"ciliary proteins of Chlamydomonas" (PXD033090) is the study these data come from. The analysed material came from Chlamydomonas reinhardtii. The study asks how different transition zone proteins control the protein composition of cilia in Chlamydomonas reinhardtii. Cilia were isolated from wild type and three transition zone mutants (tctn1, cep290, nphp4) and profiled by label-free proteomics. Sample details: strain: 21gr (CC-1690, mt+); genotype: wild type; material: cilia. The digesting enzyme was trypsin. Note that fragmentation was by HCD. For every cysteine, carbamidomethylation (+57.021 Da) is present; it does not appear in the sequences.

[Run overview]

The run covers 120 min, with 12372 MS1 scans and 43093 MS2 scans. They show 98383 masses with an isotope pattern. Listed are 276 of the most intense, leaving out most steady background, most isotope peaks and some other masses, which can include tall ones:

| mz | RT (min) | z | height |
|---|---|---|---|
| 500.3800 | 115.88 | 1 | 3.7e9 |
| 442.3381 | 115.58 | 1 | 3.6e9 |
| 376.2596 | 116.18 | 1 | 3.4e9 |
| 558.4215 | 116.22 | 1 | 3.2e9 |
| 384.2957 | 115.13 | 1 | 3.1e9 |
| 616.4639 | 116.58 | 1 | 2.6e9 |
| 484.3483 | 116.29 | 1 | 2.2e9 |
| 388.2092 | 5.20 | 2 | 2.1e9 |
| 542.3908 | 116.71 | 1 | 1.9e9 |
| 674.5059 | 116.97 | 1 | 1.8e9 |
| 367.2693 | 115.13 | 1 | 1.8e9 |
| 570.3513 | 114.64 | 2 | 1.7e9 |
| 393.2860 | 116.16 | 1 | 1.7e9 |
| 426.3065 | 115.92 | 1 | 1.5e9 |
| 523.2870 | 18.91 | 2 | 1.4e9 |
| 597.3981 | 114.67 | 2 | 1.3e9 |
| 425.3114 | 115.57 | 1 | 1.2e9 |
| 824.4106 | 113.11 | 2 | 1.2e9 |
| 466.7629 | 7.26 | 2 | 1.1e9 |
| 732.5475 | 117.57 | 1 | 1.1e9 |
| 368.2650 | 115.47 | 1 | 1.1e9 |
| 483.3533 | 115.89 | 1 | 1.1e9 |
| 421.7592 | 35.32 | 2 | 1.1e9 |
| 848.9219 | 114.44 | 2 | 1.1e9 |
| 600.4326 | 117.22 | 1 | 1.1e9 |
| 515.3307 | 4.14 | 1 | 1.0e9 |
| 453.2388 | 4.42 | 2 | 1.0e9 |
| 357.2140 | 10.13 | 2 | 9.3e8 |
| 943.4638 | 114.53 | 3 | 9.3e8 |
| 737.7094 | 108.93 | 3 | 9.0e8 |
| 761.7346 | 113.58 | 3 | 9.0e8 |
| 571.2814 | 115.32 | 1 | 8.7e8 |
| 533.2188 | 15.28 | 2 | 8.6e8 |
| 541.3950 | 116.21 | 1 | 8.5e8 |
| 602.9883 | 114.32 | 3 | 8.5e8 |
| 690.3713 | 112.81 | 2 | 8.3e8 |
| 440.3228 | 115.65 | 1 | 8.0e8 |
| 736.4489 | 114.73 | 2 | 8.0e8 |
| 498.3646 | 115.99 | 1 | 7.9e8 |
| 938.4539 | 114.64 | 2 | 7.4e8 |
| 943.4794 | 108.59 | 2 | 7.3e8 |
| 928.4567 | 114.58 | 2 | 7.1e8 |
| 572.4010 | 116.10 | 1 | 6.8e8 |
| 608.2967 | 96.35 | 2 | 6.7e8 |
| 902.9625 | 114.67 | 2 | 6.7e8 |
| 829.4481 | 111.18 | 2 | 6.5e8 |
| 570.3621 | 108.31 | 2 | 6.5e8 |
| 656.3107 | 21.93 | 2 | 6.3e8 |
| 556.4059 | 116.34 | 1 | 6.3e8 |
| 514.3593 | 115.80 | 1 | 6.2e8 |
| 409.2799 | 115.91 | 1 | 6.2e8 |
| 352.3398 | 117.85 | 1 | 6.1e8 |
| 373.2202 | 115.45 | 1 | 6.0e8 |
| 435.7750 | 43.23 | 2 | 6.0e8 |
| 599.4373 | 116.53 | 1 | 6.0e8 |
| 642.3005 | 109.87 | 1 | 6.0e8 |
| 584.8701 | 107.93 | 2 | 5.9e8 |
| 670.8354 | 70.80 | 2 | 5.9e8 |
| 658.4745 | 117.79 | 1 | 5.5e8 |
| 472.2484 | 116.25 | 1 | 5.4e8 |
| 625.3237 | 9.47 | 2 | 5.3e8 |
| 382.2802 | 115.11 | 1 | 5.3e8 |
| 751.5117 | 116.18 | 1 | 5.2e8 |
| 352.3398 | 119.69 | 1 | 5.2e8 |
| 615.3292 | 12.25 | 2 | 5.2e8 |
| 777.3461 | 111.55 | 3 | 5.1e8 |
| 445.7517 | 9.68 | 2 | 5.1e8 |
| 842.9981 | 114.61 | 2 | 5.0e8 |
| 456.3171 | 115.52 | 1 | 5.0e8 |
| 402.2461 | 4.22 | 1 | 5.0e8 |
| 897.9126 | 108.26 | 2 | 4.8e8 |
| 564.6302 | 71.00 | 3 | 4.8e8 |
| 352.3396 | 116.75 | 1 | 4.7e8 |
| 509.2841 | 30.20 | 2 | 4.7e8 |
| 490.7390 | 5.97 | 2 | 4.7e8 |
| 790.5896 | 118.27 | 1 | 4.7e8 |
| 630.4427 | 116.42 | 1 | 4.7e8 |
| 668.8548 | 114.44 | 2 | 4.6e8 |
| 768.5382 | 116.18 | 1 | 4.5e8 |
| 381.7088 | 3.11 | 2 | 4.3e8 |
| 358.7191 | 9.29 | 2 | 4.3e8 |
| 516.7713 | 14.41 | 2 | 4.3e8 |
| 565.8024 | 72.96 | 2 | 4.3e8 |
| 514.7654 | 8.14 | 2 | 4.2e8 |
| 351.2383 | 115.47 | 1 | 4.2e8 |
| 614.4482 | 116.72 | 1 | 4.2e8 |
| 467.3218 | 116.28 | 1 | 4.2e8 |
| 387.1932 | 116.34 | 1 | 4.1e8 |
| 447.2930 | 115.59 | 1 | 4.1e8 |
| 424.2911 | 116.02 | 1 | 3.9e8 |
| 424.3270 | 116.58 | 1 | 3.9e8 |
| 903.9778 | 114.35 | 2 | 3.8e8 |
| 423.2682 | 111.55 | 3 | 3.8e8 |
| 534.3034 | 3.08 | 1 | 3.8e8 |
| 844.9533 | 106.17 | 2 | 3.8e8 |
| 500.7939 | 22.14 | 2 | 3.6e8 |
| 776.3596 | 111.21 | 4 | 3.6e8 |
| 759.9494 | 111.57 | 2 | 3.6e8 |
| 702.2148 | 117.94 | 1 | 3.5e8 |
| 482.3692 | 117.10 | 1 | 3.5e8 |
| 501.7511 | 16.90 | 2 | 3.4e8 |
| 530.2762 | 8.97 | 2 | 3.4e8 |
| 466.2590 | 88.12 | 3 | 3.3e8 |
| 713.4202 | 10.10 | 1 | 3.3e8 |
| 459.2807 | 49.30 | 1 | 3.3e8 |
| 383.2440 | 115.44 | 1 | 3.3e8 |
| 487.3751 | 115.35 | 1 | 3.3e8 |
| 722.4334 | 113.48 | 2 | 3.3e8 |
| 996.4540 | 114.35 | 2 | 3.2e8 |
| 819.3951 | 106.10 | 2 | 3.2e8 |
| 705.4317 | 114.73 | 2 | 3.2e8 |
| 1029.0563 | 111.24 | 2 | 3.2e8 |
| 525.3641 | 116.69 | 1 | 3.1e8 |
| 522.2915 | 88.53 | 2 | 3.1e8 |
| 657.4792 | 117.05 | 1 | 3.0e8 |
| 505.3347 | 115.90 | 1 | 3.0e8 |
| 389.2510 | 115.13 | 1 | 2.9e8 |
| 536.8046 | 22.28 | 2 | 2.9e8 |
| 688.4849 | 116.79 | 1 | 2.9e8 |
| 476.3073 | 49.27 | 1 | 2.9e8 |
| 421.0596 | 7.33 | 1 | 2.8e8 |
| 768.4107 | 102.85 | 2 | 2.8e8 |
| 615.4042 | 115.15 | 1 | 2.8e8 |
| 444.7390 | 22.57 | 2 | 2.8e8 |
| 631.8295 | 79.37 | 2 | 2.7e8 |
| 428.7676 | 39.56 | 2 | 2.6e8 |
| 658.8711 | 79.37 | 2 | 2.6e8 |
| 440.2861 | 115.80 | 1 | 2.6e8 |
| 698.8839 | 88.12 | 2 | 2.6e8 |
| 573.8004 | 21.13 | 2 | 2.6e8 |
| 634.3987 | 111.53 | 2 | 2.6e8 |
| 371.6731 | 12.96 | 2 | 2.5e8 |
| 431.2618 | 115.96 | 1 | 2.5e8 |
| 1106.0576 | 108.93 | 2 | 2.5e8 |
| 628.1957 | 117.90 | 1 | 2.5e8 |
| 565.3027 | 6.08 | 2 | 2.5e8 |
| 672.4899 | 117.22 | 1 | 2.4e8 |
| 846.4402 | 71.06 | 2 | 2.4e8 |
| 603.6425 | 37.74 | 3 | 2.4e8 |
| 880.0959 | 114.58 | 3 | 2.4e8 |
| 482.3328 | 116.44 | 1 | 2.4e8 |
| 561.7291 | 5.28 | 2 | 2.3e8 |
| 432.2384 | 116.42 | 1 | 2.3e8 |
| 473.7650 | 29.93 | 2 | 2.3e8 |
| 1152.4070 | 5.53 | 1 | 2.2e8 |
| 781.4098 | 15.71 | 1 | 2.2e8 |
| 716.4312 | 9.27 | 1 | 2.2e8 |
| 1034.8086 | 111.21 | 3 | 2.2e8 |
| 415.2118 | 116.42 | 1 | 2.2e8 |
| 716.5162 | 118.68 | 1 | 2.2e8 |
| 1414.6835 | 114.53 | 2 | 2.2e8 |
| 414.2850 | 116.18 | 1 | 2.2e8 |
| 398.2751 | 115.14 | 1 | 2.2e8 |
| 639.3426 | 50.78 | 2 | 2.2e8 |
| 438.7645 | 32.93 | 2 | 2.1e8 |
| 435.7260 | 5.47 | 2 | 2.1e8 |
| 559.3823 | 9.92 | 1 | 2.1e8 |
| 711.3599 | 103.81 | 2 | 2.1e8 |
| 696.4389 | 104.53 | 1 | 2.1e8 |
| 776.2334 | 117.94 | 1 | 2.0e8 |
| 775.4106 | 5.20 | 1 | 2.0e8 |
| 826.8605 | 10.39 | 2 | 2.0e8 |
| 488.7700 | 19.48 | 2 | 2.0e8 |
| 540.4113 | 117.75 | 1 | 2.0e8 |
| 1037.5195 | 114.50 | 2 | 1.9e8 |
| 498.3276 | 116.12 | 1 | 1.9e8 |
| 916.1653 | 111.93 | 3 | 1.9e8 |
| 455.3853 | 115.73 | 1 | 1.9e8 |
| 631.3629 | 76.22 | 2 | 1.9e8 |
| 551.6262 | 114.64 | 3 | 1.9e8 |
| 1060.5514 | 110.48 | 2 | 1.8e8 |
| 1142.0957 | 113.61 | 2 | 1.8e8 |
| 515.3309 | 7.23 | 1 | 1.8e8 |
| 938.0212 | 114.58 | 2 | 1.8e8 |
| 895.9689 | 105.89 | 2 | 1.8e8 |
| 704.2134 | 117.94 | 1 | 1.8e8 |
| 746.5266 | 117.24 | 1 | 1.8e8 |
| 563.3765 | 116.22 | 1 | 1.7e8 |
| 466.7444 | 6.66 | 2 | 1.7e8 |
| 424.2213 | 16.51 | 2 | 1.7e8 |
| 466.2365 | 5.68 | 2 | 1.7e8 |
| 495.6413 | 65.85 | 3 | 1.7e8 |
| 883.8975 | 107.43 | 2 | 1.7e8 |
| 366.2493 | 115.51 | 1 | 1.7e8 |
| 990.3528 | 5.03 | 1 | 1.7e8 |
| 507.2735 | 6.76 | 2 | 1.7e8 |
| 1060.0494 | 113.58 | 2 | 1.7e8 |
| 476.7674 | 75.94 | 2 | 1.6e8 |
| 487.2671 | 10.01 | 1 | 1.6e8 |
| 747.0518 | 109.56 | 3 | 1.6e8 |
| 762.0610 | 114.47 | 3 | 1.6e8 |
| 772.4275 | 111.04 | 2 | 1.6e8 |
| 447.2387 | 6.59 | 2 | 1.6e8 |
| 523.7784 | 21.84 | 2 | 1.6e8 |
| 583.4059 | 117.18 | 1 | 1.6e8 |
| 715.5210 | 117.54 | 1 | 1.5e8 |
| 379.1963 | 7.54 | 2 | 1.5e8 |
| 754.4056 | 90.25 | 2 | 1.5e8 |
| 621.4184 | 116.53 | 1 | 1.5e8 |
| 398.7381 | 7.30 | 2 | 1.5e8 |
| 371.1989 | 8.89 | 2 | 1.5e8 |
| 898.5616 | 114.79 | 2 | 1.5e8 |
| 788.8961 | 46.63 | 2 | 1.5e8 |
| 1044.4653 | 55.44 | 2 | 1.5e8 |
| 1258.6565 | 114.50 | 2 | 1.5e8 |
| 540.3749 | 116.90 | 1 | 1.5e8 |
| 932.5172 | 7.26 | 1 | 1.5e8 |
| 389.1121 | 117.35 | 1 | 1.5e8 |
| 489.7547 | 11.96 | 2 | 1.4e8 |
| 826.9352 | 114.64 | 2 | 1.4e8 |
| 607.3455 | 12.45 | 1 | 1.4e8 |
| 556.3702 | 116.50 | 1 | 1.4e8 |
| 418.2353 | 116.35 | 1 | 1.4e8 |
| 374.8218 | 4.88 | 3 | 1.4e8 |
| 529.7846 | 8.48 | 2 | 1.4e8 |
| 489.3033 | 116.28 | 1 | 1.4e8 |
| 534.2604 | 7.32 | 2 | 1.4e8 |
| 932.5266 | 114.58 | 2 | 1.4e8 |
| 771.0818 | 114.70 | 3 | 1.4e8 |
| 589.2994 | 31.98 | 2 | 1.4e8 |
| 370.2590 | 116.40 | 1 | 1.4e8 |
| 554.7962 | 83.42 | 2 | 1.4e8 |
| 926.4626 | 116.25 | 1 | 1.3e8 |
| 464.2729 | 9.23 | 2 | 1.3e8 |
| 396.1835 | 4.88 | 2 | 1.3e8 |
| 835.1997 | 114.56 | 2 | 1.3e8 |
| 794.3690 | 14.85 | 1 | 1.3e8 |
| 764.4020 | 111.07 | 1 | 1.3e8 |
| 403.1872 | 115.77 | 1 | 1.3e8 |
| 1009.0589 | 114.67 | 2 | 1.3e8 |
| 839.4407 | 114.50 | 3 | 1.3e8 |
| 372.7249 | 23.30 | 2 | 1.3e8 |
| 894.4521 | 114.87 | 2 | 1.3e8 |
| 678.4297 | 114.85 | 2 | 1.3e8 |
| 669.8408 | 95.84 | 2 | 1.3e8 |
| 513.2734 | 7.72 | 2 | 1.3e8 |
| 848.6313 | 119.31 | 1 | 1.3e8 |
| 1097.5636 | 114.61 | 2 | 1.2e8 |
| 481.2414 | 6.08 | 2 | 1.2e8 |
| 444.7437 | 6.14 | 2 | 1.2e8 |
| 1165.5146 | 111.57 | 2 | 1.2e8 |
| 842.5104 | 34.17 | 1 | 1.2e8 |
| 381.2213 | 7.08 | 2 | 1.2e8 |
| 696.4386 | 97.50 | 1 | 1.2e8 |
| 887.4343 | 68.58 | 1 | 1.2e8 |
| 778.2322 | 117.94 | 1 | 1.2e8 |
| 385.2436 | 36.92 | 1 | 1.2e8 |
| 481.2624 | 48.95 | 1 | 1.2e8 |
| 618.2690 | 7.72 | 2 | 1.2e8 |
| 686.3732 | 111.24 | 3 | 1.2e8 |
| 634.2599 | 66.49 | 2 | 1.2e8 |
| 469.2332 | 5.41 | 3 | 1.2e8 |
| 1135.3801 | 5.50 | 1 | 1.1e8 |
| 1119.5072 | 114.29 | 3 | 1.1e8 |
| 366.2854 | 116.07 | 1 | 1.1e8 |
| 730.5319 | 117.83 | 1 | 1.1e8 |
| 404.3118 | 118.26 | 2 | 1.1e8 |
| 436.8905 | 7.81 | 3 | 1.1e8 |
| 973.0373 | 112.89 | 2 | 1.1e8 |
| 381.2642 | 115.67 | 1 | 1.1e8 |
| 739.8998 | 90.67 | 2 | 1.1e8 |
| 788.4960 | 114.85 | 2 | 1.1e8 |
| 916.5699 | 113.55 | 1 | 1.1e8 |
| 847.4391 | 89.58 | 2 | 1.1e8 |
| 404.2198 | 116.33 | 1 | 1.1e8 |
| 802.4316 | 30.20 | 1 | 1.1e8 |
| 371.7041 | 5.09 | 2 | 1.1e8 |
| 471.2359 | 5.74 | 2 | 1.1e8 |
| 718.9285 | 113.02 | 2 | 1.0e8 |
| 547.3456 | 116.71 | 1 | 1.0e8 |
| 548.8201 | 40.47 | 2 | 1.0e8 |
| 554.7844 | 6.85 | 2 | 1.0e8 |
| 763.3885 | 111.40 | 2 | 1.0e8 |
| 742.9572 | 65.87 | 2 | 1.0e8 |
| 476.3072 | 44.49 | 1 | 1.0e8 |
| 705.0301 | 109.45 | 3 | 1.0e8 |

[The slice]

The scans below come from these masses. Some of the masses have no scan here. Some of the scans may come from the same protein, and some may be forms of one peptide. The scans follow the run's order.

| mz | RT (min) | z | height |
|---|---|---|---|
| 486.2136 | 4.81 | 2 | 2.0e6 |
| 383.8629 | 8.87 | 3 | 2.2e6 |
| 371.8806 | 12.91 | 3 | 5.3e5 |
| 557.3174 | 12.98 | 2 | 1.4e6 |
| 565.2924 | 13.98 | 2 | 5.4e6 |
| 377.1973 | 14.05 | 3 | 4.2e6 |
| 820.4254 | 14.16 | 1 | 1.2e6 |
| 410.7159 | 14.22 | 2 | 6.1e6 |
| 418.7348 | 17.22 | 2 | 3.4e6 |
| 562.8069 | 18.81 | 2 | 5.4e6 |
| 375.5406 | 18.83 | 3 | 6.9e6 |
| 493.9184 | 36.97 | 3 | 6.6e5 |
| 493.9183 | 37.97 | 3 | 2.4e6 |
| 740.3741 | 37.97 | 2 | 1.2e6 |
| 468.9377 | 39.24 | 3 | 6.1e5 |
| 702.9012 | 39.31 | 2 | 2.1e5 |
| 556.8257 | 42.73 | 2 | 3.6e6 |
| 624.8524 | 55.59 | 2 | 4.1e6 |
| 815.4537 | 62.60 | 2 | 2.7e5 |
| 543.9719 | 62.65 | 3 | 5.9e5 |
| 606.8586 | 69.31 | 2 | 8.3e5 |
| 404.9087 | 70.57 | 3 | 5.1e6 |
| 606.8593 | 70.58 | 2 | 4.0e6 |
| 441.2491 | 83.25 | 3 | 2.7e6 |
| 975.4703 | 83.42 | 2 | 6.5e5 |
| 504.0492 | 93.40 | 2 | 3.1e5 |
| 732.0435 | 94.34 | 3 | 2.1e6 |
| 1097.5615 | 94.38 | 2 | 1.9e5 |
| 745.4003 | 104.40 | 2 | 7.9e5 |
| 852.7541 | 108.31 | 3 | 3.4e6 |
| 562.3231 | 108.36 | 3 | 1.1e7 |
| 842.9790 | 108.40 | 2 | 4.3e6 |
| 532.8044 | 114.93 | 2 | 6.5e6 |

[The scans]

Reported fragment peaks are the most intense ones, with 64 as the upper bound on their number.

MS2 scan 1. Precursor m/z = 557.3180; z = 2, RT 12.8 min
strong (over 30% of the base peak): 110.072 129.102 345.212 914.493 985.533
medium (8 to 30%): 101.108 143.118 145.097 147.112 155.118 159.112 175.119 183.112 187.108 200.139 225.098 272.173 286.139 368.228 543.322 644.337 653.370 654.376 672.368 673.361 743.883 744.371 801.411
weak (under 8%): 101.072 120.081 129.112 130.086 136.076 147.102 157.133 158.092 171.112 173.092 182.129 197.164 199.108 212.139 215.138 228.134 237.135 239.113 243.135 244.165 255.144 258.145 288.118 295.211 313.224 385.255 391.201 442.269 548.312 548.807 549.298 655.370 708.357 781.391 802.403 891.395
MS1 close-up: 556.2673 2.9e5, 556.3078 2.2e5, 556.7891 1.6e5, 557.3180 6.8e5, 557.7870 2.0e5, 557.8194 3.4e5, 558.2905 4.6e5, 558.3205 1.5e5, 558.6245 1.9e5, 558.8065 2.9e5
Matches:
1. KALEEGTPLR	0.98
Source protein: PF6 protein (CHLRE_10g434400v5, Q9ATK5)
Interpreted peaks: a1 (101.108), Imm-R (129.112), y1-NH3 (158.092), y1 (175.119), b2-H2O (182.129), b2-NH3 (183.112), b2 (200.139), internal EGT (288.118), b3-H2O (295.211), b3 (313.224), y3-NH3 (368.228), y3 (385.255), b4 (442.269), y5 (543.322), p-H2O^2 (548.312), p-NH3^2 (548.807), y6 (672.368), y7 (801.411), y8 (914.493), y9 (985.533)

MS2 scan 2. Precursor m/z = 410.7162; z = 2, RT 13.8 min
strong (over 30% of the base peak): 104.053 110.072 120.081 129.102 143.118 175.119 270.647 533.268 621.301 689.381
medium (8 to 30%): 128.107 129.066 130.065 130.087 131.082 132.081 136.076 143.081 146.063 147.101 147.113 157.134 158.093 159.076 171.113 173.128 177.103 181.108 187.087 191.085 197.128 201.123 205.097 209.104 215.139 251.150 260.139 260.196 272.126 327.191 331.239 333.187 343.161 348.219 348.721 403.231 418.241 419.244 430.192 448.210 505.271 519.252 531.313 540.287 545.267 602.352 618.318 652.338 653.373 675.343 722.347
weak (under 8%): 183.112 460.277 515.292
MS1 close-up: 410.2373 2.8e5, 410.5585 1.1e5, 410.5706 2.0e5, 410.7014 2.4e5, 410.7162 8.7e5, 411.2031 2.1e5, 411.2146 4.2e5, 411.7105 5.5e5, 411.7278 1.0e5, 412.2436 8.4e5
Matches:
1. MSAAEALK	0.98
Source protein: PF6 protein (CHLRE_10g434400v5, Q9ATK5)
Interpreted peaks: Imm-M (104.053), y1-H2O (129.102), y1-NH3 (130.087), y1 (147.113), a2 (191.085), y2 (260.196), y3 (331.239), y4 (460.277), y5 (531.313), y6 (602.352), y7 (689.381)

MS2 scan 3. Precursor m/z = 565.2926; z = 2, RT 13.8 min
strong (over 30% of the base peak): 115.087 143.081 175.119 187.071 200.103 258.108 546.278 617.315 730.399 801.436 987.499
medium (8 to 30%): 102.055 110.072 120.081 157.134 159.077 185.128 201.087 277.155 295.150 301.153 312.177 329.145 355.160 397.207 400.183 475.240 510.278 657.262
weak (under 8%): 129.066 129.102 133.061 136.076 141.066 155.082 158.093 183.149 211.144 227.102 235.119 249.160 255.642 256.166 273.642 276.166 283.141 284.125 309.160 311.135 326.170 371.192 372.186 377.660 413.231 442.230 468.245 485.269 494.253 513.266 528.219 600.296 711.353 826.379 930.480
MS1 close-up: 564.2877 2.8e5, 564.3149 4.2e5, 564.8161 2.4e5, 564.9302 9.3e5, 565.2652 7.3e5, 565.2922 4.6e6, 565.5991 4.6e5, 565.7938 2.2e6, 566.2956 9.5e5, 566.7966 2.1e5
Matches:
1. AAGEALAAYHR	0.99
Source protein: PF6 protein (CHLRE_10g434400v5, Q9ATK5)
Interpreted peaks: Imm-E (102.055), Imm-H (110.072), a2 (115.087), internal AG (129.066), Imm-Y (136.076), b2 (143.081), internal AL-CO (157.134), y1-NH3 (158.093), internal GE-CO (159.077), y1 (175.119), internal AL (185.128), internal GE (187.071), b3 (200.103), internal EA (201.087), internal ALA (256.166), internal AGE (258.108), y2-NH3 (295.150), a4 (301.153), y5^2 (309.160), b4-H2O (311.135), y2 (312.177), b4 (329.145), internal GEAL (371.192), a5 (372.186), b5 (400.183), y3 (475.240), a6 (485.269), y9^2 (494.253), b6 (513.266), y4 (546.278), y5 (617.315), y6 (730.399), y7 (801.436), y8 (930.480), y9 (987.499)

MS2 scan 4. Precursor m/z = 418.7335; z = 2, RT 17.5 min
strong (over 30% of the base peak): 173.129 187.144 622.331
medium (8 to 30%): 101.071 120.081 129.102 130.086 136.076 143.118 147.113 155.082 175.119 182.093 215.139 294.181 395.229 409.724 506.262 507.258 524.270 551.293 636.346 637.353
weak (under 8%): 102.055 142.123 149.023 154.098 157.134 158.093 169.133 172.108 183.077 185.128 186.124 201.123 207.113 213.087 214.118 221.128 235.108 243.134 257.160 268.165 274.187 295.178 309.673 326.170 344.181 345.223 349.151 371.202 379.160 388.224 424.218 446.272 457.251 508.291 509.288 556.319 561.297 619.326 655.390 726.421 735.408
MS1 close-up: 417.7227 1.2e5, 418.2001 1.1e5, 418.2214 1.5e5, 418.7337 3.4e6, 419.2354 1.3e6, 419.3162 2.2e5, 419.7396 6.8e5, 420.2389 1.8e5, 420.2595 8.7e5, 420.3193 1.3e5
Matches:
1. TLAYNVR	0.90
Source protein: PF6 protein (CHLRE_10g434400v5, Q9ATK5)
Interpreted peaks: Imm-Y (136.076), internal LA-CO (157.134), y1-NH3 (158.093), y1 (175.119), internal LA (185.128), internal NV-CO (186.124), a2 (187.144), internal AY-CO (207.113), internal NV (214.118), b2 (215.139), internal AY (235.108), y2-NH3 (257.160), b3-H2O (268.165), y2 (274.187), internal AYN (349.151), y3-NH3 (371.202), y4 (551.293), y5 (622.331), y6 (735.408)

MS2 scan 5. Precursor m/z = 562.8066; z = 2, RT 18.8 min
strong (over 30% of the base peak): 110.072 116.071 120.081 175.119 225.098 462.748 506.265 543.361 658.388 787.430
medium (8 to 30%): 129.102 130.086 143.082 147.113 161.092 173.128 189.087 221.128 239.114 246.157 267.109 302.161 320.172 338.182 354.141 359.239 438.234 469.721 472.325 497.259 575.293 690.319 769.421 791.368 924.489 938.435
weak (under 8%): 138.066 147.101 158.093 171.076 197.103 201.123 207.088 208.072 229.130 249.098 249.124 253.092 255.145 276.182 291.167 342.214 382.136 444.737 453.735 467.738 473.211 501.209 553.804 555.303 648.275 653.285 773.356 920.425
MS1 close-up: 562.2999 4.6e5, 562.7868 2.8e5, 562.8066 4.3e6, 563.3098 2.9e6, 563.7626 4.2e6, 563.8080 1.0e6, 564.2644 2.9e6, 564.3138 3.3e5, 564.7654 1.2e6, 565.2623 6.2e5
Matches:
1. LSHEDAILAR	0.99
Source protein: PF6 protein (CHLRE_10g434400v5, Q9ATK5)
Interpreted peaks: Imm-H (110.072), y1-NH3 (158.093), a2 (173.128), y1 (175.119), internal SH-CO (197.103), b2 (201.123), internal SH-H2O (207.088), internal SH (225.098), y2-NH3 (229.130), internal HE-CO (239.114), y2 (246.157), internal HE-H2O (249.098), internal HE (267.109), b3-H2O (320.172), b3 (338.182), y3-NH3 (342.214), internal SHE (354.141), y3 (359.239), internal HED (382.136), y8^2 (462.748), y4 (472.325), y9-H2O^2 (497.259), y9^2 (506.265), y5 (543.361), p-H2O^2 (553.804), b6 (653.285), y6 (658.388), y7-H2O (769.421), y7 (787.430), y8 (924.489)
Probably co-isolated: STFTDHFGSK, 2+, precursor 563.76. Ions: y1 (147.113), b2 (189.087), y3 (291.167), y4 (438.234), y5 (575.293), y6 (690.319), y7 (791.368), y8 (938.435)

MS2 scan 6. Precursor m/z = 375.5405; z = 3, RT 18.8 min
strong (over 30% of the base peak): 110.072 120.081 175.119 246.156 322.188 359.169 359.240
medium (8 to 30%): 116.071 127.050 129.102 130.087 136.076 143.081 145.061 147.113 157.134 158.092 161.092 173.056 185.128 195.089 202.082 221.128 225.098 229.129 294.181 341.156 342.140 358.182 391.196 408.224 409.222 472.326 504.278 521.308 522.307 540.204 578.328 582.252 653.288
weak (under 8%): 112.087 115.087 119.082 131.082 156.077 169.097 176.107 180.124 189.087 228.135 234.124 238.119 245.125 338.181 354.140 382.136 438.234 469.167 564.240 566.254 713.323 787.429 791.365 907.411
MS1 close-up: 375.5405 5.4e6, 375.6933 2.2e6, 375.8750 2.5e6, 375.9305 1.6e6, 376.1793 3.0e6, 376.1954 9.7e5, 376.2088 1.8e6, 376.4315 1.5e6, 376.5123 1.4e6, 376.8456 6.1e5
Same neutral mass as scan 5, at another charge and at about the same time. Recurring here: that scan's b3, b6, y1, y2, y3, y4 and y7.
Matches:
1. LSHEDAILAR	0.99
Source protein: PF6 protein (CHLRE_10g434400v5, Q9ATK5)
Interpreted peaks: Imm-H (110.072), Imm-R-NH3 (112.087), y1-NH3 (158.092), y1 (175.119), y3^2 (180.124), y2-NH3 (229.129), y2 (246.156), b3 (338.181), internal SHE (354.140), y3 (359.240), internal HED (382.136), internal SHED (469.167), y4 (472.326), b5-H2O (564.240), b5 (582.252), b6 (653.288), y7 (787.429)

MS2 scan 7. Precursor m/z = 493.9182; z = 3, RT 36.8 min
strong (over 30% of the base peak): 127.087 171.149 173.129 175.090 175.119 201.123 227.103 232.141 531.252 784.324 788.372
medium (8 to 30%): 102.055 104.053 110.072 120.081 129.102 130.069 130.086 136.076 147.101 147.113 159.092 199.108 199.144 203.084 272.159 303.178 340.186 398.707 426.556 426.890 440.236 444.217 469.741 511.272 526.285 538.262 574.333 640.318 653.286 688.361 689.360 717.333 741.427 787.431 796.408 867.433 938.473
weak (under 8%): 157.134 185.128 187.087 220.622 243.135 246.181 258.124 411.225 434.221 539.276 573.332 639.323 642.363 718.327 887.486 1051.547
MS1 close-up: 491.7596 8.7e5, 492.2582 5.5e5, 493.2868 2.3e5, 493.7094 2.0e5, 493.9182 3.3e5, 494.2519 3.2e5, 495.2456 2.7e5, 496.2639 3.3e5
Matches:
1. MAPELAAGVEAHQR	0.99
Source protein: PF6 protein (CHLRE_10g434400v5, Q9ATK5)
Interpreted peaks: Imm-E (102.055), Imm-M (104.053), Imm-H (110.072), a2 (175.090), y1 (175.119), b2 (203.084), y3^2 (220.622), y2 (303.178), internal PEL (340.186), y7^2 (398.707), internal APEL (411.225), y12^3 (426.556), y12^3+i (426.890), y8^2 (434.221), y3 (440.236), y9^2 (469.741), y4 (511.272), y10^2 (526.285), y12^2 (639.323), y5 (640.318), y7 (796.408), y8 (867.433), y9 (938.473), y10 (1051.547)
Probably co-isolated: SIAWSPDGR, 2+, precursor 494.75. Ions: b2 (201.123), y2 (232.141), b3 (272.159), y4 (444.217), y5 (531.252), y6 (717.333), y7 (788.372)

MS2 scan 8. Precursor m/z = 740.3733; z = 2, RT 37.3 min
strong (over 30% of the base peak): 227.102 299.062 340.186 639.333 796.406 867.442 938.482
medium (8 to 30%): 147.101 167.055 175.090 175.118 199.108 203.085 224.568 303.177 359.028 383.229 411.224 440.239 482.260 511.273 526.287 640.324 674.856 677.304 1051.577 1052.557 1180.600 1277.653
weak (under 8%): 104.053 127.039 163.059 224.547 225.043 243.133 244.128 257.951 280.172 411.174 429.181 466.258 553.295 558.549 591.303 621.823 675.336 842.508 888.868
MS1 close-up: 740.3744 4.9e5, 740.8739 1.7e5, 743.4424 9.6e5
Same neutral mass as scan 7, at another charge and at about the same time. Shared peaks include that scan's y3, y4, y5, y7, y8, y9, y10^2 and y12^2.
Matches:
1. MAPELAAGVEAHQR	0.99
Source protein: PF6 protein (CHLRE_10g434400v5, Q9ATK5)
Interpreted peaks: Imm-M (104.053), a2 (175.090), y1 (175.118), internal PE-CO (199.108), b2 (203.085), internal PE (227.102), internal EL (243.133), y2 (303.177), internal PEL (340.186), b4-H2O (411.174), internal APEL (411.224), b4 (429.181), y3 (440.239), internal PELAA (482.260), y4 (511.273), y10^2 (526.287), y12^2 (639.333), y5 (640.324), y13^2 (674.856), y7 (796.406), y8 (867.442), y9 (938.482), y10 (1051.577), y11 (1180.600), y12 (1277.653)

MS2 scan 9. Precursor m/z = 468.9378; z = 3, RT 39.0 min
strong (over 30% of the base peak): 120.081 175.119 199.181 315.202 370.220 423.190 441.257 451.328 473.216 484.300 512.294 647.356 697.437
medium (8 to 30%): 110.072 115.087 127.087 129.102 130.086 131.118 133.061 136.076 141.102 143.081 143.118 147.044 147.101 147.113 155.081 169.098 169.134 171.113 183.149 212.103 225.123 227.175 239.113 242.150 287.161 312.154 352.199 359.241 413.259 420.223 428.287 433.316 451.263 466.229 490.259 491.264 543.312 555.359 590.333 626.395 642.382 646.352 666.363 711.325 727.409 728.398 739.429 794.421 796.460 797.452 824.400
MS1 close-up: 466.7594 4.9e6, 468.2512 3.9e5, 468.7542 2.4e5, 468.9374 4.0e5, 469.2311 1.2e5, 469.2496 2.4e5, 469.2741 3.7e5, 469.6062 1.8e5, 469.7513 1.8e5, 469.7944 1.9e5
Matches:
1. RAAAAAPGPVDLPAK	0.99
Source protein: PF6 protein (CHLRE_10g434400v5, Q9ATK5)
Interpreted peaks: y1-H2O (129.102), y1-NH3 (130.086), y1 (147.113), internal PVD (312.154), y3 (315.202), b4 (370.220), a5 (413.259), y4 (428.287), b5 (441.257), internal PGPVD (466.229), a6 (484.300), b6 (512.294), y5 (543.312), y6 (642.382), b8 (666.363), y7 (739.429), y8 (796.460)

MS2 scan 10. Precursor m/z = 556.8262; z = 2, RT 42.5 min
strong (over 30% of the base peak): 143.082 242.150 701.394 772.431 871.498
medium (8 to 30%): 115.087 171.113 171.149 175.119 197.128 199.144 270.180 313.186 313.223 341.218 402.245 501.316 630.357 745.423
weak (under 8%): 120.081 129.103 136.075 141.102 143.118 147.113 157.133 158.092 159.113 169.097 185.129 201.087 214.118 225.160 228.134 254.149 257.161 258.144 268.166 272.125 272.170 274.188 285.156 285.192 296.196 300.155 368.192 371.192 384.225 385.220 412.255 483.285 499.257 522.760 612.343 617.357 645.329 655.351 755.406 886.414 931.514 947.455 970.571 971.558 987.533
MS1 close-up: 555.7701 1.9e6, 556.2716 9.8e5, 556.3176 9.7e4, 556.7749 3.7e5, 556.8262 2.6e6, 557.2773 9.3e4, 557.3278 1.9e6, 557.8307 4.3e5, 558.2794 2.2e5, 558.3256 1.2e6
Matches:
1. AAVVAAEVQVR	0.99
Source protein: PF6 protein (CHLRE_10g434400v5, Q9ATK5)
Interpreted peaks: a2 (115.087), b2 (143.082), internal AV-CO (143.118), y1-NH3 (158.092), internal AV (171.113), internal VV-CO (171.149), y1 (175.119), internal VV (199.144), internal AE (201.087), internal VQ (228.134), b3 (242.150), y2-NH3 (257.161), internal AVV (270.180), internal AAE (272.125), y2 (274.188), internal AEV (300.155), a4 (313.223), b4 (341.218), internal VAAE (371.192), y3-NH3 (385.220), y3 (402.245), b5 (412.255), y4 (501.316), y5 (630.357), y6 (701.394), y7-NH3 (755.406), y7 (772.431), y8 (871.498), y9 (970.571)

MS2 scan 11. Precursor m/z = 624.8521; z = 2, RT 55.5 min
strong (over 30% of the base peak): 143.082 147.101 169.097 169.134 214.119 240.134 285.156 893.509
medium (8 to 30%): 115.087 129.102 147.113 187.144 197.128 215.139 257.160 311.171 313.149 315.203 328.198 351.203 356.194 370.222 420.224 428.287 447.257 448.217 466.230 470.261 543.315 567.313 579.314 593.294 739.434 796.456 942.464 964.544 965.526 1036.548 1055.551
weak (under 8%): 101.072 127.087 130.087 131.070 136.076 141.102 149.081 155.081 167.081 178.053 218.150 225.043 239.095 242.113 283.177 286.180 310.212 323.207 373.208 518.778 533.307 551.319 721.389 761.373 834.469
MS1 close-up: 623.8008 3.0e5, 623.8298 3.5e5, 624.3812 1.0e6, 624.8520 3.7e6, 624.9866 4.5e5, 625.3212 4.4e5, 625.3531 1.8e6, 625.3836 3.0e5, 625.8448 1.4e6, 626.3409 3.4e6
Against scan 9, the neutral mass is about 156.10 Da lighter. The peaks in common include scan 9's y1, y3, y4, y5, y7 and y8. Shifted by that mass: that scan's b4 to 214.119 (b3 here), b5 to 285.156 (b4 here), b6 to 356.194 (b5 here).
Matches:
1. AAAAAPGPVDLPAK	0.99
Source protein: PF6 protein (CHLRE_10g434400v5, Q9ATK5)
Interpreted peaks: a2 (115.087), internal PG-CO (127.087), y1-H2O (129.102), y1-NH3 (130.087), internal AP-CO (141.102), b2 (143.082), y1 (147.113), internal PG (155.081), internal AP (169.097), internal PV-CO (169.134), internal PV (197.128), b3 (214.119), y2 (218.150), internal AAP (240.134), a4 (257.160), b4 (285.156), internal AAAP (311.171), y3 (315.203), a5 (328.198), internal PGPV (351.203), b5 (356.194), y7^2 (370.222), y4 (428.287), y9^2 (447.257), internal PGPVD (466.230), y5 (543.315), internal PGPVDL (579.314), y7 (739.434), y8 (796.456), y9 (893.509), y10 (964.544)
Probably co-isolated: TLAMIKPDAYK, 2+, precursor 625.85. Ions: b2 (215.139), y5 (593.294), y6 (721.389), y7 (834.469), y9 (1036.548)

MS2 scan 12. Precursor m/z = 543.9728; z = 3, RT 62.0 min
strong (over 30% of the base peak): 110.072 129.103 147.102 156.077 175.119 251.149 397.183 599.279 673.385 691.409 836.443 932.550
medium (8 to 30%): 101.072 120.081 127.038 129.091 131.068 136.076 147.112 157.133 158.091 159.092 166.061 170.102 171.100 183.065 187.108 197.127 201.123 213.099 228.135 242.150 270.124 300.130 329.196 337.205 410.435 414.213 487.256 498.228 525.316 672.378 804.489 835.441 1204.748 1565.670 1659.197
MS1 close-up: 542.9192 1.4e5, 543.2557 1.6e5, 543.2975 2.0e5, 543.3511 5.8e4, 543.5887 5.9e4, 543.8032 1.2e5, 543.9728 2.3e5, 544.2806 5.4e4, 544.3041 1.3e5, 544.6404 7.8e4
Matches:
1. KPPPVTALQVTTPSGH	0.99
Source protein: PF6 protein (CHLRE_10g434400v5, Q9ATK5)
Interpreted peaks: Imm-Q (101.072), Imm-H (110.072), y1 (156.077), y2 (213.099), y3 (300.130), b7-H2O^2 (337.205), y4 (397.183), y5 (498.228), y6 (599.279), b7 (691.409), b8 (804.489), b9 (932.550)

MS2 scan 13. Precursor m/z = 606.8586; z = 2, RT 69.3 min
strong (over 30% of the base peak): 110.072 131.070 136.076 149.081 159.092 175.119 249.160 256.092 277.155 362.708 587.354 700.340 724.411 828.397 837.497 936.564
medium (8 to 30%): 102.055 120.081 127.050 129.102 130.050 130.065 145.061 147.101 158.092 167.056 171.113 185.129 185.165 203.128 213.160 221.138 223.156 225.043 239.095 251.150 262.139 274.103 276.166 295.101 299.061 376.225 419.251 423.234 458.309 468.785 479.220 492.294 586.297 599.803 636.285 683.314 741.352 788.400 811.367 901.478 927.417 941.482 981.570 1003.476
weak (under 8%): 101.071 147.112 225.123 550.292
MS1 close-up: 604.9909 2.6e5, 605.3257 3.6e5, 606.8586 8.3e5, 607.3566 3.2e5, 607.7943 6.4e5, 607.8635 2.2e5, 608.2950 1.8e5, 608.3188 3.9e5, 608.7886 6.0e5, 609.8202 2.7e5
Matches:
1. YIVLHEAVLR	0.99
Source protein: PF6 protein (CHLRE_10g434400v5, Q9ATK5)
Interpreted peaks: Imm-E (102.055), Imm-H (110.072), Imm-Y (136.076), y1-NH3 (158.092), internal AV (171.113), y1 (175.119), internal IV-CO (185.165), internal IV (213.160), internal LH-CO (223.156), a2 (249.160), internal LH (251.150), b2 (277.155), y6^2 (362.708), b3 (376.225), y7^2 (419.251), y4 (458.309), y8^2 (468.785), y5 (587.354), y6 (724.411), y7 (837.497), y8 (936.564)
Probably co-isolated: GSELQNYFTR, 2+, precursor 607.80. Ions: b2 (145.061), b3 (274.103), y2 (276.166), y3 (423.234), y4 (586.297), y5 (700.340), y6 (828.397), y7 (941.482)

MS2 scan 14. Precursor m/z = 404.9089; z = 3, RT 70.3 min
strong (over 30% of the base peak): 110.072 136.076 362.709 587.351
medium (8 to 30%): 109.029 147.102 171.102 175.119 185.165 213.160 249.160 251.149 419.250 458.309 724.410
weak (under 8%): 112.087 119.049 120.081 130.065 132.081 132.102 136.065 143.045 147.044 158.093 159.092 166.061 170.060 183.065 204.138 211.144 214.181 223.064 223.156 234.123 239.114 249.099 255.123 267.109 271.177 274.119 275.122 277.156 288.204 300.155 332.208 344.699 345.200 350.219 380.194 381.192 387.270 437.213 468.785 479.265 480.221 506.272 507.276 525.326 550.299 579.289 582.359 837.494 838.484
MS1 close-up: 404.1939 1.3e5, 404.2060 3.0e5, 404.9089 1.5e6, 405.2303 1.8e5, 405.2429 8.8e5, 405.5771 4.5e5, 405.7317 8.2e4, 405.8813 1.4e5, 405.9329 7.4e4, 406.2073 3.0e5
Same neutral mass as scan 13, at another charge. Recurring here: scan 13's y1, y4, y5, y6, y6^2, y7, y7^2 and y8^2.
Matches:
1. YIVLHEAVLR	0.99
Source protein: PF6 protein (CHLRE_10g434400v5, Q9ATK5)
Interpreted peaks: Imm-H (110.072), Imm-R-NH3 (112.087), Imm-Y (136.076), y1-NH3 (158.093), y1 (175.119), internal IV-CO (185.165), internal IV (213.160), internal LH-CO (223.156), internal HE-CO (239.114), internal HE-H2O (249.099), a2 (249.160), internal LH (251.149), internal HE (267.109), y2-NH3 (271.177), b2 (277.156), y2 (288.204), internal EAV (300.155), internal VLH (350.219), y6^2 (362.709), internal LHE (380.194), y3 (387.270), y7^2 (419.250), internal HEAV (437.213), y4 (458.309), y8^2 (468.785), internal VLHE (479.265), y9^2 (525.326), y5 (587.351), y6 (724.410), y7 (837.494)

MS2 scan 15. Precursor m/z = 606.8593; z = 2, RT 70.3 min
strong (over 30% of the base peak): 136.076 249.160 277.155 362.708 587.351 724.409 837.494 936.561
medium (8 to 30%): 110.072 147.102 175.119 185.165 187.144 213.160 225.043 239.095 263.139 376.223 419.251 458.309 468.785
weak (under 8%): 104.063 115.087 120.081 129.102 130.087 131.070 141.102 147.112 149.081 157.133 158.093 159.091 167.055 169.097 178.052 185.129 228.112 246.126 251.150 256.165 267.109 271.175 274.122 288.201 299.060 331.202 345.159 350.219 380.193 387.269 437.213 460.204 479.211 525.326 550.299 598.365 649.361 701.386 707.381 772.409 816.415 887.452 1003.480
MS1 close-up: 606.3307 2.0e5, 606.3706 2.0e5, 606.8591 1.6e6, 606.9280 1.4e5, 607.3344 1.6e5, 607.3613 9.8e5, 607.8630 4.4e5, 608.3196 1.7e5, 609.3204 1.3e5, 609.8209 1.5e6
Same neutral mass as scan 14, at another charge and at about the same time. Shared peaks include that scan's y4, y5, y6, y6^2, y7, y7^2, y8^2 and y9^2.
Matches:
1. YIVLHEAVLR	0.99
Source protein: PF6 protein (CHLRE_10g434400v5, Q9ATK5)
Interpreted peaks: Imm-H (110.072), Imm-Y (136.076), y1-NH3 (158.093), y1 (175.119), internal IV-CO (185.165), internal IV (213.160), a2 (249.160), internal LH (251.150), internal HE (267.109), y2-NH3 (271.175), b2 (277.155), y2 (288.201), internal VLH (350.219), y6^2 (362.708), b3 (376.223), internal LHE (380.193), y3 (387.269), y7^2 (419.251), internal HEAV (437.213), y4 (458.309), y8^2 (468.785), y9^2 (525.326), y5 (587.351), y6-NH3 (707.381), y6 (724.409), y7 (837.494), y8 (936.561)

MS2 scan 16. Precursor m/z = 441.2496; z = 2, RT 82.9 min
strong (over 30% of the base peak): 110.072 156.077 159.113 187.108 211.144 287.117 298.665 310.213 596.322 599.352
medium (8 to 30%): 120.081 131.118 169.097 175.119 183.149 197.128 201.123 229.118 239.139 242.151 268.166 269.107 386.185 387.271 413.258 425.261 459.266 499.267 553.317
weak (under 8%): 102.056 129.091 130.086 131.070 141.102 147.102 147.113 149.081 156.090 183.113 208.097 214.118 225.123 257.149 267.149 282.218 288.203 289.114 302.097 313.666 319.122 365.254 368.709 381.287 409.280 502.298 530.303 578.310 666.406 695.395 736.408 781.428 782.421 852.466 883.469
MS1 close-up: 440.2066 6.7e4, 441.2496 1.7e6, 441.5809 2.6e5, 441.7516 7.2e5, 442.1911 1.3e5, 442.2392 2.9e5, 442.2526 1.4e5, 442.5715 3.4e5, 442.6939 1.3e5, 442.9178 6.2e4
Matches:
1. VSVPLVMH	0.99
Source protein: PF6 protein (CHLRE_10g434400v5, Q9ATK5)
Interpreted peaks: Imm-H (110.072), y1 (156.077), a2 (159.113), b2-H2O (169.097), internal PL-CO (183.149), b2 (187.108), internal VP (197.128), internal PL (211.144), b3-H2O (268.166), y2-H2O (269.107), y2 (287.117), y5^2 (298.665), internal VPL (310.213), y3 (386.185), internal VPLV (409.280), y4 (499.267), y5 (596.322), y6 (695.395), y7 (782.421)

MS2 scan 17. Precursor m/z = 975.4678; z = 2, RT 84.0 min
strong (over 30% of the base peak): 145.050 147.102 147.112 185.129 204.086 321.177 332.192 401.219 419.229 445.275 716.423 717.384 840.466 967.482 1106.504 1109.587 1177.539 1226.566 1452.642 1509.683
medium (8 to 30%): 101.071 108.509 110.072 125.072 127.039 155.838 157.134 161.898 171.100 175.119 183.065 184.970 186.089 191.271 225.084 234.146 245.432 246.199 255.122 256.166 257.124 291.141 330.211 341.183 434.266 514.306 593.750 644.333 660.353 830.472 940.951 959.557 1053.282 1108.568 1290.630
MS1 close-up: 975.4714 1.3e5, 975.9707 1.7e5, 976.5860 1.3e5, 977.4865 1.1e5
Matches:
1. IAAGQGPETCTFGPELSSK	0.99
Source protein: PF6 protein (CHLRE_10g434400v5, Q9ATK5)
Interpreted peaks: Imm-Q (101.071), y1 (147.112), a2 (157.134), b2 (185.129), y2 (234.146), b3 (256.166), internal AGQ (257.124), y3 (321.177), y4 (434.266), y6 (660.353), y7 (717.384), y11 (1226.566), y13 (1452.642), y14 (1509.683)

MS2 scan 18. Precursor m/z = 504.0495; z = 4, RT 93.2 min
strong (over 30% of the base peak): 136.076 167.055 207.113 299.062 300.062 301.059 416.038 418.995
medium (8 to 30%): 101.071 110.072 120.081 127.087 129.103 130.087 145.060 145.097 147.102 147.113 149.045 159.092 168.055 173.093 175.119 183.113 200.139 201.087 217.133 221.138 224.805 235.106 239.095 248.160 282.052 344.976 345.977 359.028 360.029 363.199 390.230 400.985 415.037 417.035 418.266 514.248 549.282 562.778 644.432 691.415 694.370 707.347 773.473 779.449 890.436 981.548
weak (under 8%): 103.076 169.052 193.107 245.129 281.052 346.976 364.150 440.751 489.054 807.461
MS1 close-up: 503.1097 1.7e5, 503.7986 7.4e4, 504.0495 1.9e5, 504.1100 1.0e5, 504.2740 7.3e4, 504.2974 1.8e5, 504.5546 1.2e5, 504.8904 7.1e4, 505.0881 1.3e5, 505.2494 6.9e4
Matches:
1. KPPPVTALQVTTPSGHLIR with an M+1 precursor	0.70
Source protein: PF6 protein (CHLRE_10g434400v5, Q9ATK5), if the peptide is right
Interpreted peaks: Imm-Q (101.071), Imm-H (110.072), y1 (175.119), y7^2 (390.230), y8^2 (440.751), b7 (691.415), y7 (779.449), y9 (981.548)

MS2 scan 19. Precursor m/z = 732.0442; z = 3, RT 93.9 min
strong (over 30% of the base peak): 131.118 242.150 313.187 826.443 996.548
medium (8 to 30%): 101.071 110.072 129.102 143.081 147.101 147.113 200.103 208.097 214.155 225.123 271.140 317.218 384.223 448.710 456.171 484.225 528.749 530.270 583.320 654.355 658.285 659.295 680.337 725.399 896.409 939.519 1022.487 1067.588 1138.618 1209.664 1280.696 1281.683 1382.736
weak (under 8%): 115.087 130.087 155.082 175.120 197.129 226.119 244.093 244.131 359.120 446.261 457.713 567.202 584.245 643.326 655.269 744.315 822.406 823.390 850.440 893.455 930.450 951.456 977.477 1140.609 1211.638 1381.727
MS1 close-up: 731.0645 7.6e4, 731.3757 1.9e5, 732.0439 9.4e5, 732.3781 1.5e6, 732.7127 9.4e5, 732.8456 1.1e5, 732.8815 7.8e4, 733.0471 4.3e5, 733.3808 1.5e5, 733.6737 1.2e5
Matches:
1. LQAAQDDATAAAAGLTAAHEAVK	0.99
Source protein: PF6 protein (CHLRE_10g434400v5, Q9ATK5)
Interpreted peaks: Imm-Q (101.071), Imm-H (110.072), internal AA-CO (115.087), y1-H2O (129.102), y1-NH3 (130.087), internal AA (143.081), y1 (147.113), internal QA (200.103), a2 (214.155), b2-NH3 (225.123), internal ATA-H2O (226.119), b2 (242.150), internal QD (244.093), internal ATA (244.131), internal QAA (271.140), b3 (313.187), y3 (317.218), internal QDD (359.120), b4 (384.223), y4 (446.261), y5 (583.320), y6 (654.355), y7 (725.399), y8 (826.443), b9-H2O (896.409), b20-H2O^2 (930.450), y9 (939.519), y10 (996.548), y11 (1067.588), y12 (1138.618), y13 (1209.664), y14 (1280.696), y15 (1381.727), y15+i (1382.736)

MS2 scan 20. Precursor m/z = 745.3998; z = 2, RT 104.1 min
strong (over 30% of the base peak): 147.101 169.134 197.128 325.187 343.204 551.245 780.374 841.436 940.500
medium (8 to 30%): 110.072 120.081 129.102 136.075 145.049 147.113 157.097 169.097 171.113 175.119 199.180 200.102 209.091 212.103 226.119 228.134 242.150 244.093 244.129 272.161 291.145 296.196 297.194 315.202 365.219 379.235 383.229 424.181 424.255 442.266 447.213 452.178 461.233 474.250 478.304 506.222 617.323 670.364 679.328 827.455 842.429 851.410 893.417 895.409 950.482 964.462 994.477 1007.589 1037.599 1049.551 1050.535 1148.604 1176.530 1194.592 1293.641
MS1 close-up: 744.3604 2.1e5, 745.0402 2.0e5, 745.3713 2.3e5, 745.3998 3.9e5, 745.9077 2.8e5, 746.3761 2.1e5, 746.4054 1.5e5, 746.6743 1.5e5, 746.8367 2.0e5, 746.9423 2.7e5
Matches:
1. PVVSIVDYGVGADAK	0.99
Source protein: PF6 protein (CHLRE_10g434400v5, Q9ATK5)
Interpreted peaks: y1-H2O (129.102), Imm-Y (136.075), y1 (147.113), a2 (169.134), b2 (197.128), internal VGA (228.134), internal GAD (244.093), b3 (296.196), b4-H2O (365.219), b4 (383.229), y5 (461.233), b5-H2O (478.304), y7 (617.323), y8 (780.374), y9 (895.409), y10 (994.477), y12 (1194.592)

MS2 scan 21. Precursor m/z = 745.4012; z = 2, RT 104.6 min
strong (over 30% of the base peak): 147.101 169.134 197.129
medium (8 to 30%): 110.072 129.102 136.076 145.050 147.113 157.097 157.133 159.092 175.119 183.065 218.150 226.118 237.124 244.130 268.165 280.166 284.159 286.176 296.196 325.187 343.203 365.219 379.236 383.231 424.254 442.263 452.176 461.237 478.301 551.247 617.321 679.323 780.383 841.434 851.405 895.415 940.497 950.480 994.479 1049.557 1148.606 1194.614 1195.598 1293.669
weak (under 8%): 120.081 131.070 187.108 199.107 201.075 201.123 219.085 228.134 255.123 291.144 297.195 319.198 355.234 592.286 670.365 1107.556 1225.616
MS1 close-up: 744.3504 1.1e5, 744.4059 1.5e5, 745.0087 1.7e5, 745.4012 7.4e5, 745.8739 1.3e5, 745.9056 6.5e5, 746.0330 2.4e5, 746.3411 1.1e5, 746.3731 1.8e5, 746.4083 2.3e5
Same precursor as scan 20. The peaks in common include scan 20's b4, y1, y5, y7, y8, y9, y10 and y12.
Matches:
1. PVVSIVDYGVGADAK	0.99
Source protein: PF6 protein (CHLRE_10g434400v5, Q9ATK5)
Interpreted peaks: y1-H2O (129.102), Imm-Y (136.076), y1 (147.113), internal GV (157.097), a2 (169.134), internal VS (187.108), b2 (197.129), y2-NH3 (201.123), y2 (218.150), internal VGA (228.134), internal VVS-H2O (268.165), internal VVS (286.176), b3 (296.196), a4 (355.234), b4-H2O (365.219), b4 (383.231), y5 (461.237), b5-H2O (478.301), y7 (617.321), y8 (780.383), y9 (895.415), y10 (994.479), y11 (1107.556), y12 (1194.614), y13 (1293.669)

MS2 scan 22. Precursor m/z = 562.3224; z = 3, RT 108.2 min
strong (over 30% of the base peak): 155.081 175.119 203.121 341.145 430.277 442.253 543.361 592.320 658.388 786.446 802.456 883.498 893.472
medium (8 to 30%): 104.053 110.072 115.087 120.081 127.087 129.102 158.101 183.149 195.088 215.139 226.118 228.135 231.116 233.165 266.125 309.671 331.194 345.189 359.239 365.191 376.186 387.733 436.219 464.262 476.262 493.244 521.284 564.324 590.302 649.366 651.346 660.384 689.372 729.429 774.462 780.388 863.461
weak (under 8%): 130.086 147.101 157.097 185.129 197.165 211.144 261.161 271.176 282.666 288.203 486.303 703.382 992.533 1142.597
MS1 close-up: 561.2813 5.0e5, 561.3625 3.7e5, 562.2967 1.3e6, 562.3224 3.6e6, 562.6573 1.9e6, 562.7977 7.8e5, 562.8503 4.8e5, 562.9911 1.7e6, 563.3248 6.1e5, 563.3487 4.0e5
Matches:
1. GVAVHGAPLPGADLAALR	0.99
Source protein: PF6 protein (CHLRE_10g434400v5, Q9ATK5)
Interpreted peaks: Imm-H (110.072), internal PG-CO (127.087), a2 (129.102), internal PG (155.081), b2 (157.097), y1 (175.119), internal PL-CO (183.149), internal LA (185.129), internal HG (195.088), internal PL (211.144), internal GAP (226.118), b3 (228.135), internal HGA (266.125), y2-NH3 (271.176), y2 (288.203), internal PGAD (341.145), b8^2 (345.189), y3 (359.239), internal AVHG (365.191), y4 (430.277), y9^2 (442.253), b5 (464.262), b6 (521.284), y5 (543.361), a7 (564.324), b7 (592.320), y6 (658.388), b8 (689.372), y7 (729.429), a9 (774.462), y8 (786.446), b9 (802.456), y9 (883.498), b13 (1142.597)

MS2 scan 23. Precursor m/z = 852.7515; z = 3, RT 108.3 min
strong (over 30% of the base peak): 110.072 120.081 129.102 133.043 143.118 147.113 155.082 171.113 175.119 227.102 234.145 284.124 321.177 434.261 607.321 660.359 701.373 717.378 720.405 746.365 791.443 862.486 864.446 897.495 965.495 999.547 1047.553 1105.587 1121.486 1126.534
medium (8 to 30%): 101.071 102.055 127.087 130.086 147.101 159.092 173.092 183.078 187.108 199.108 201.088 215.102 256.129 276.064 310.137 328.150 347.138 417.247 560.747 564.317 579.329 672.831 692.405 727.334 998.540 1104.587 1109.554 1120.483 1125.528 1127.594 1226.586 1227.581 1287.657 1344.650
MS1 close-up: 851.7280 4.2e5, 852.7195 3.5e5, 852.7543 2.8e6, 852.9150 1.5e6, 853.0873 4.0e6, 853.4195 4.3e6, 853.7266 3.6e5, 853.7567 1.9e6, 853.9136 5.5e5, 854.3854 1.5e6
Against scan 17, this peptide measures about 606.31 Da heavier. The peaks in common include that scan's y1, y2, y3, y4, y6 and y7. Shifted by that mass: that scan's b2 to 791.443 (b8 here), b3 to 862.486 (b9 here).
Matches:
1. AVLDAHIAAGQGPETCTFGPELSSK	0.99
Source protein: PF6 protein (CHLRE_10g434400v5, Q9ATK5)
Interpreted peaks: Imm-Q (101.071), Imm-E (102.055), Imm-H (110.072), Imm-F (120.081), internal GP-CO (127.087), y1-H2O (129.102), y1-NH3 (130.086), Imm-C(cam) (133.043), a2 (143.118), y1 (147.113), internal GP (155.082), b2 (171.113), internal PE-CO (199.108), internal PE (227.102), y2 (234.145), internal GPE (284.124), internal PET-H2O (310.137), y3 (321.177), internal PET (328.150), y4 (434.261), a6 (579.329), b6 (607.321), y6 (660.359), a7 (692.405), y7 (717.378), b7 (720.405), b8 (791.443), b9 (862.486), y8 (864.446), y9 (965.495), b11 (1047.553), b12 (1104.587), b12+i (1105.587), y10 (1125.528), y10+i (1126.534)

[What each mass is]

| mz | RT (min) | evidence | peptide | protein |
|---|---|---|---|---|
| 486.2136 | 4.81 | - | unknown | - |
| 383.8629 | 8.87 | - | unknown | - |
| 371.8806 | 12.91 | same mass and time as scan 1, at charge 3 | KALEEGTPLR | PF6 protein (Q9ATK5) |
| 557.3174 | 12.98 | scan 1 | KALEEGTPLR | PF6 protein (Q9ATK5) |
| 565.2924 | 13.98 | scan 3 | AAGEALAAYHR | PF6 protein (Q9ATK5) |
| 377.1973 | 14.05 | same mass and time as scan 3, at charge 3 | AAGEALAAYHR | PF6 protein (Q9ATK5) |
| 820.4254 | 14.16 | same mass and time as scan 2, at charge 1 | MSAAEALK | PF6 protein (Q9ATK5) |
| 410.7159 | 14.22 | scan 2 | MSAAEALK | PF6 protein (Q9ATK5) |
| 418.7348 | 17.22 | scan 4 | TLAYNVR | PF6 protein (Q9ATK5) |
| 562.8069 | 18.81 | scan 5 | LSHEDAILAR | PF6 protein (Q9ATK5) |
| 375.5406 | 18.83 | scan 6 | LSHEDAILAR | PF6 protein (Q9ATK5) |
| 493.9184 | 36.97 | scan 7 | MAPELAAGVEAHQR | PF6 protein (Q9ATK5) |
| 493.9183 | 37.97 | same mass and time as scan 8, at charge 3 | MAPELAAGVEAHQR | PF6 protein (Q9ATK5) |
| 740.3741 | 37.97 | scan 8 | MAPELAAGVEAHQR | PF6 protein (Q9ATK5) |
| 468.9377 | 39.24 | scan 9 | RAAAAAPGPVDLPAK | PF6 protein (Q9ATK5) |
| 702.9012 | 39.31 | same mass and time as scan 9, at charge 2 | RAAAAAPGPVDLPAK | PF6 protein (Q9ATK5) |
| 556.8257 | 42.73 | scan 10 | AAVVAAEVQVR | PF6 protein (Q9ATK5) |
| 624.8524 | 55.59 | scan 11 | AAAAAPGPVDLPAK | PF6 protein (Q9ATK5) |
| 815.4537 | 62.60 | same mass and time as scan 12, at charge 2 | KPPPVTALQVTTPSGH | PF6 protein (Q9ATK5) |
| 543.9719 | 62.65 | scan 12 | KPPPVTALQVTTPSGH | PF6 protein (Q9ATK5) |
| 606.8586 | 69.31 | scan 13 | YIVLHEAVLR | PF6 protein (Q9ATK5) |
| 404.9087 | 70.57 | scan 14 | YIVLHEAVLR | PF6 protein (Q9ATK5) |
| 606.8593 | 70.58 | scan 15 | YIVLHEAVLR | PF6 protein (Q9ATK5) |
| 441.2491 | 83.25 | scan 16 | VSVPLVMH | PF6 protein (Q9ATK5) |
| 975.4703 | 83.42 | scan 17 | IAAGQGPETCTFGPELSSK | PF6 protein (Q9ATK5) |
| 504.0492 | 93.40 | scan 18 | KPPPVTALQVTTPSGHLIR with an M+1 precursor (uncertain) | PF6 protein (Q9ATK5), if the peptide is right |
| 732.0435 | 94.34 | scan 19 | LQAAQDDATAAAAGLTAAHEAVK | PF6 protein (Q9ATK5) |
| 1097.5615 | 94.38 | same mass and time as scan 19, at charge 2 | LQAAQDDATAAAAGLTAAHEAVK | PF6 protein (Q9ATK5) |
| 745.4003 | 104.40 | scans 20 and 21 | PVVSIVDYGVGADAK | PF6 protein (Q9ATK5) |
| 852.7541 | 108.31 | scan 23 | AVLDAHIAAGQGPETCTFGPELSSK | PF6 protein (Q9ATK5) |
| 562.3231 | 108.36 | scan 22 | GVAVHGAPLPGADLAALR | PF6 protein (Q9ATK5) |
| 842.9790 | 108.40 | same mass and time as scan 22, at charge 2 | GVAVHGAPLPGADLAALR | PF6 protein (Q9ATK5) |
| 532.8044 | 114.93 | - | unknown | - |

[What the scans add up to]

- Scans 1, 2, 3, 4, 5, 6, 7, 8, 9, 10, 11, 12, 13, 14, 15, 16, 17, 19, 20, 21, 22 and 23: 17 peptides of PF6 protein (CHLRE_10g434400v5, Q9ATK5). These scans cover residues 42-56, 70-79, 92-116, 141-174, 224-234, 271-280, 411-417, 527-534, 764-773, 838-852, 856-869, 1025-1032, 1066-1081 and 1110-1127 of its 2301 residues. Scan 18 may belong here too.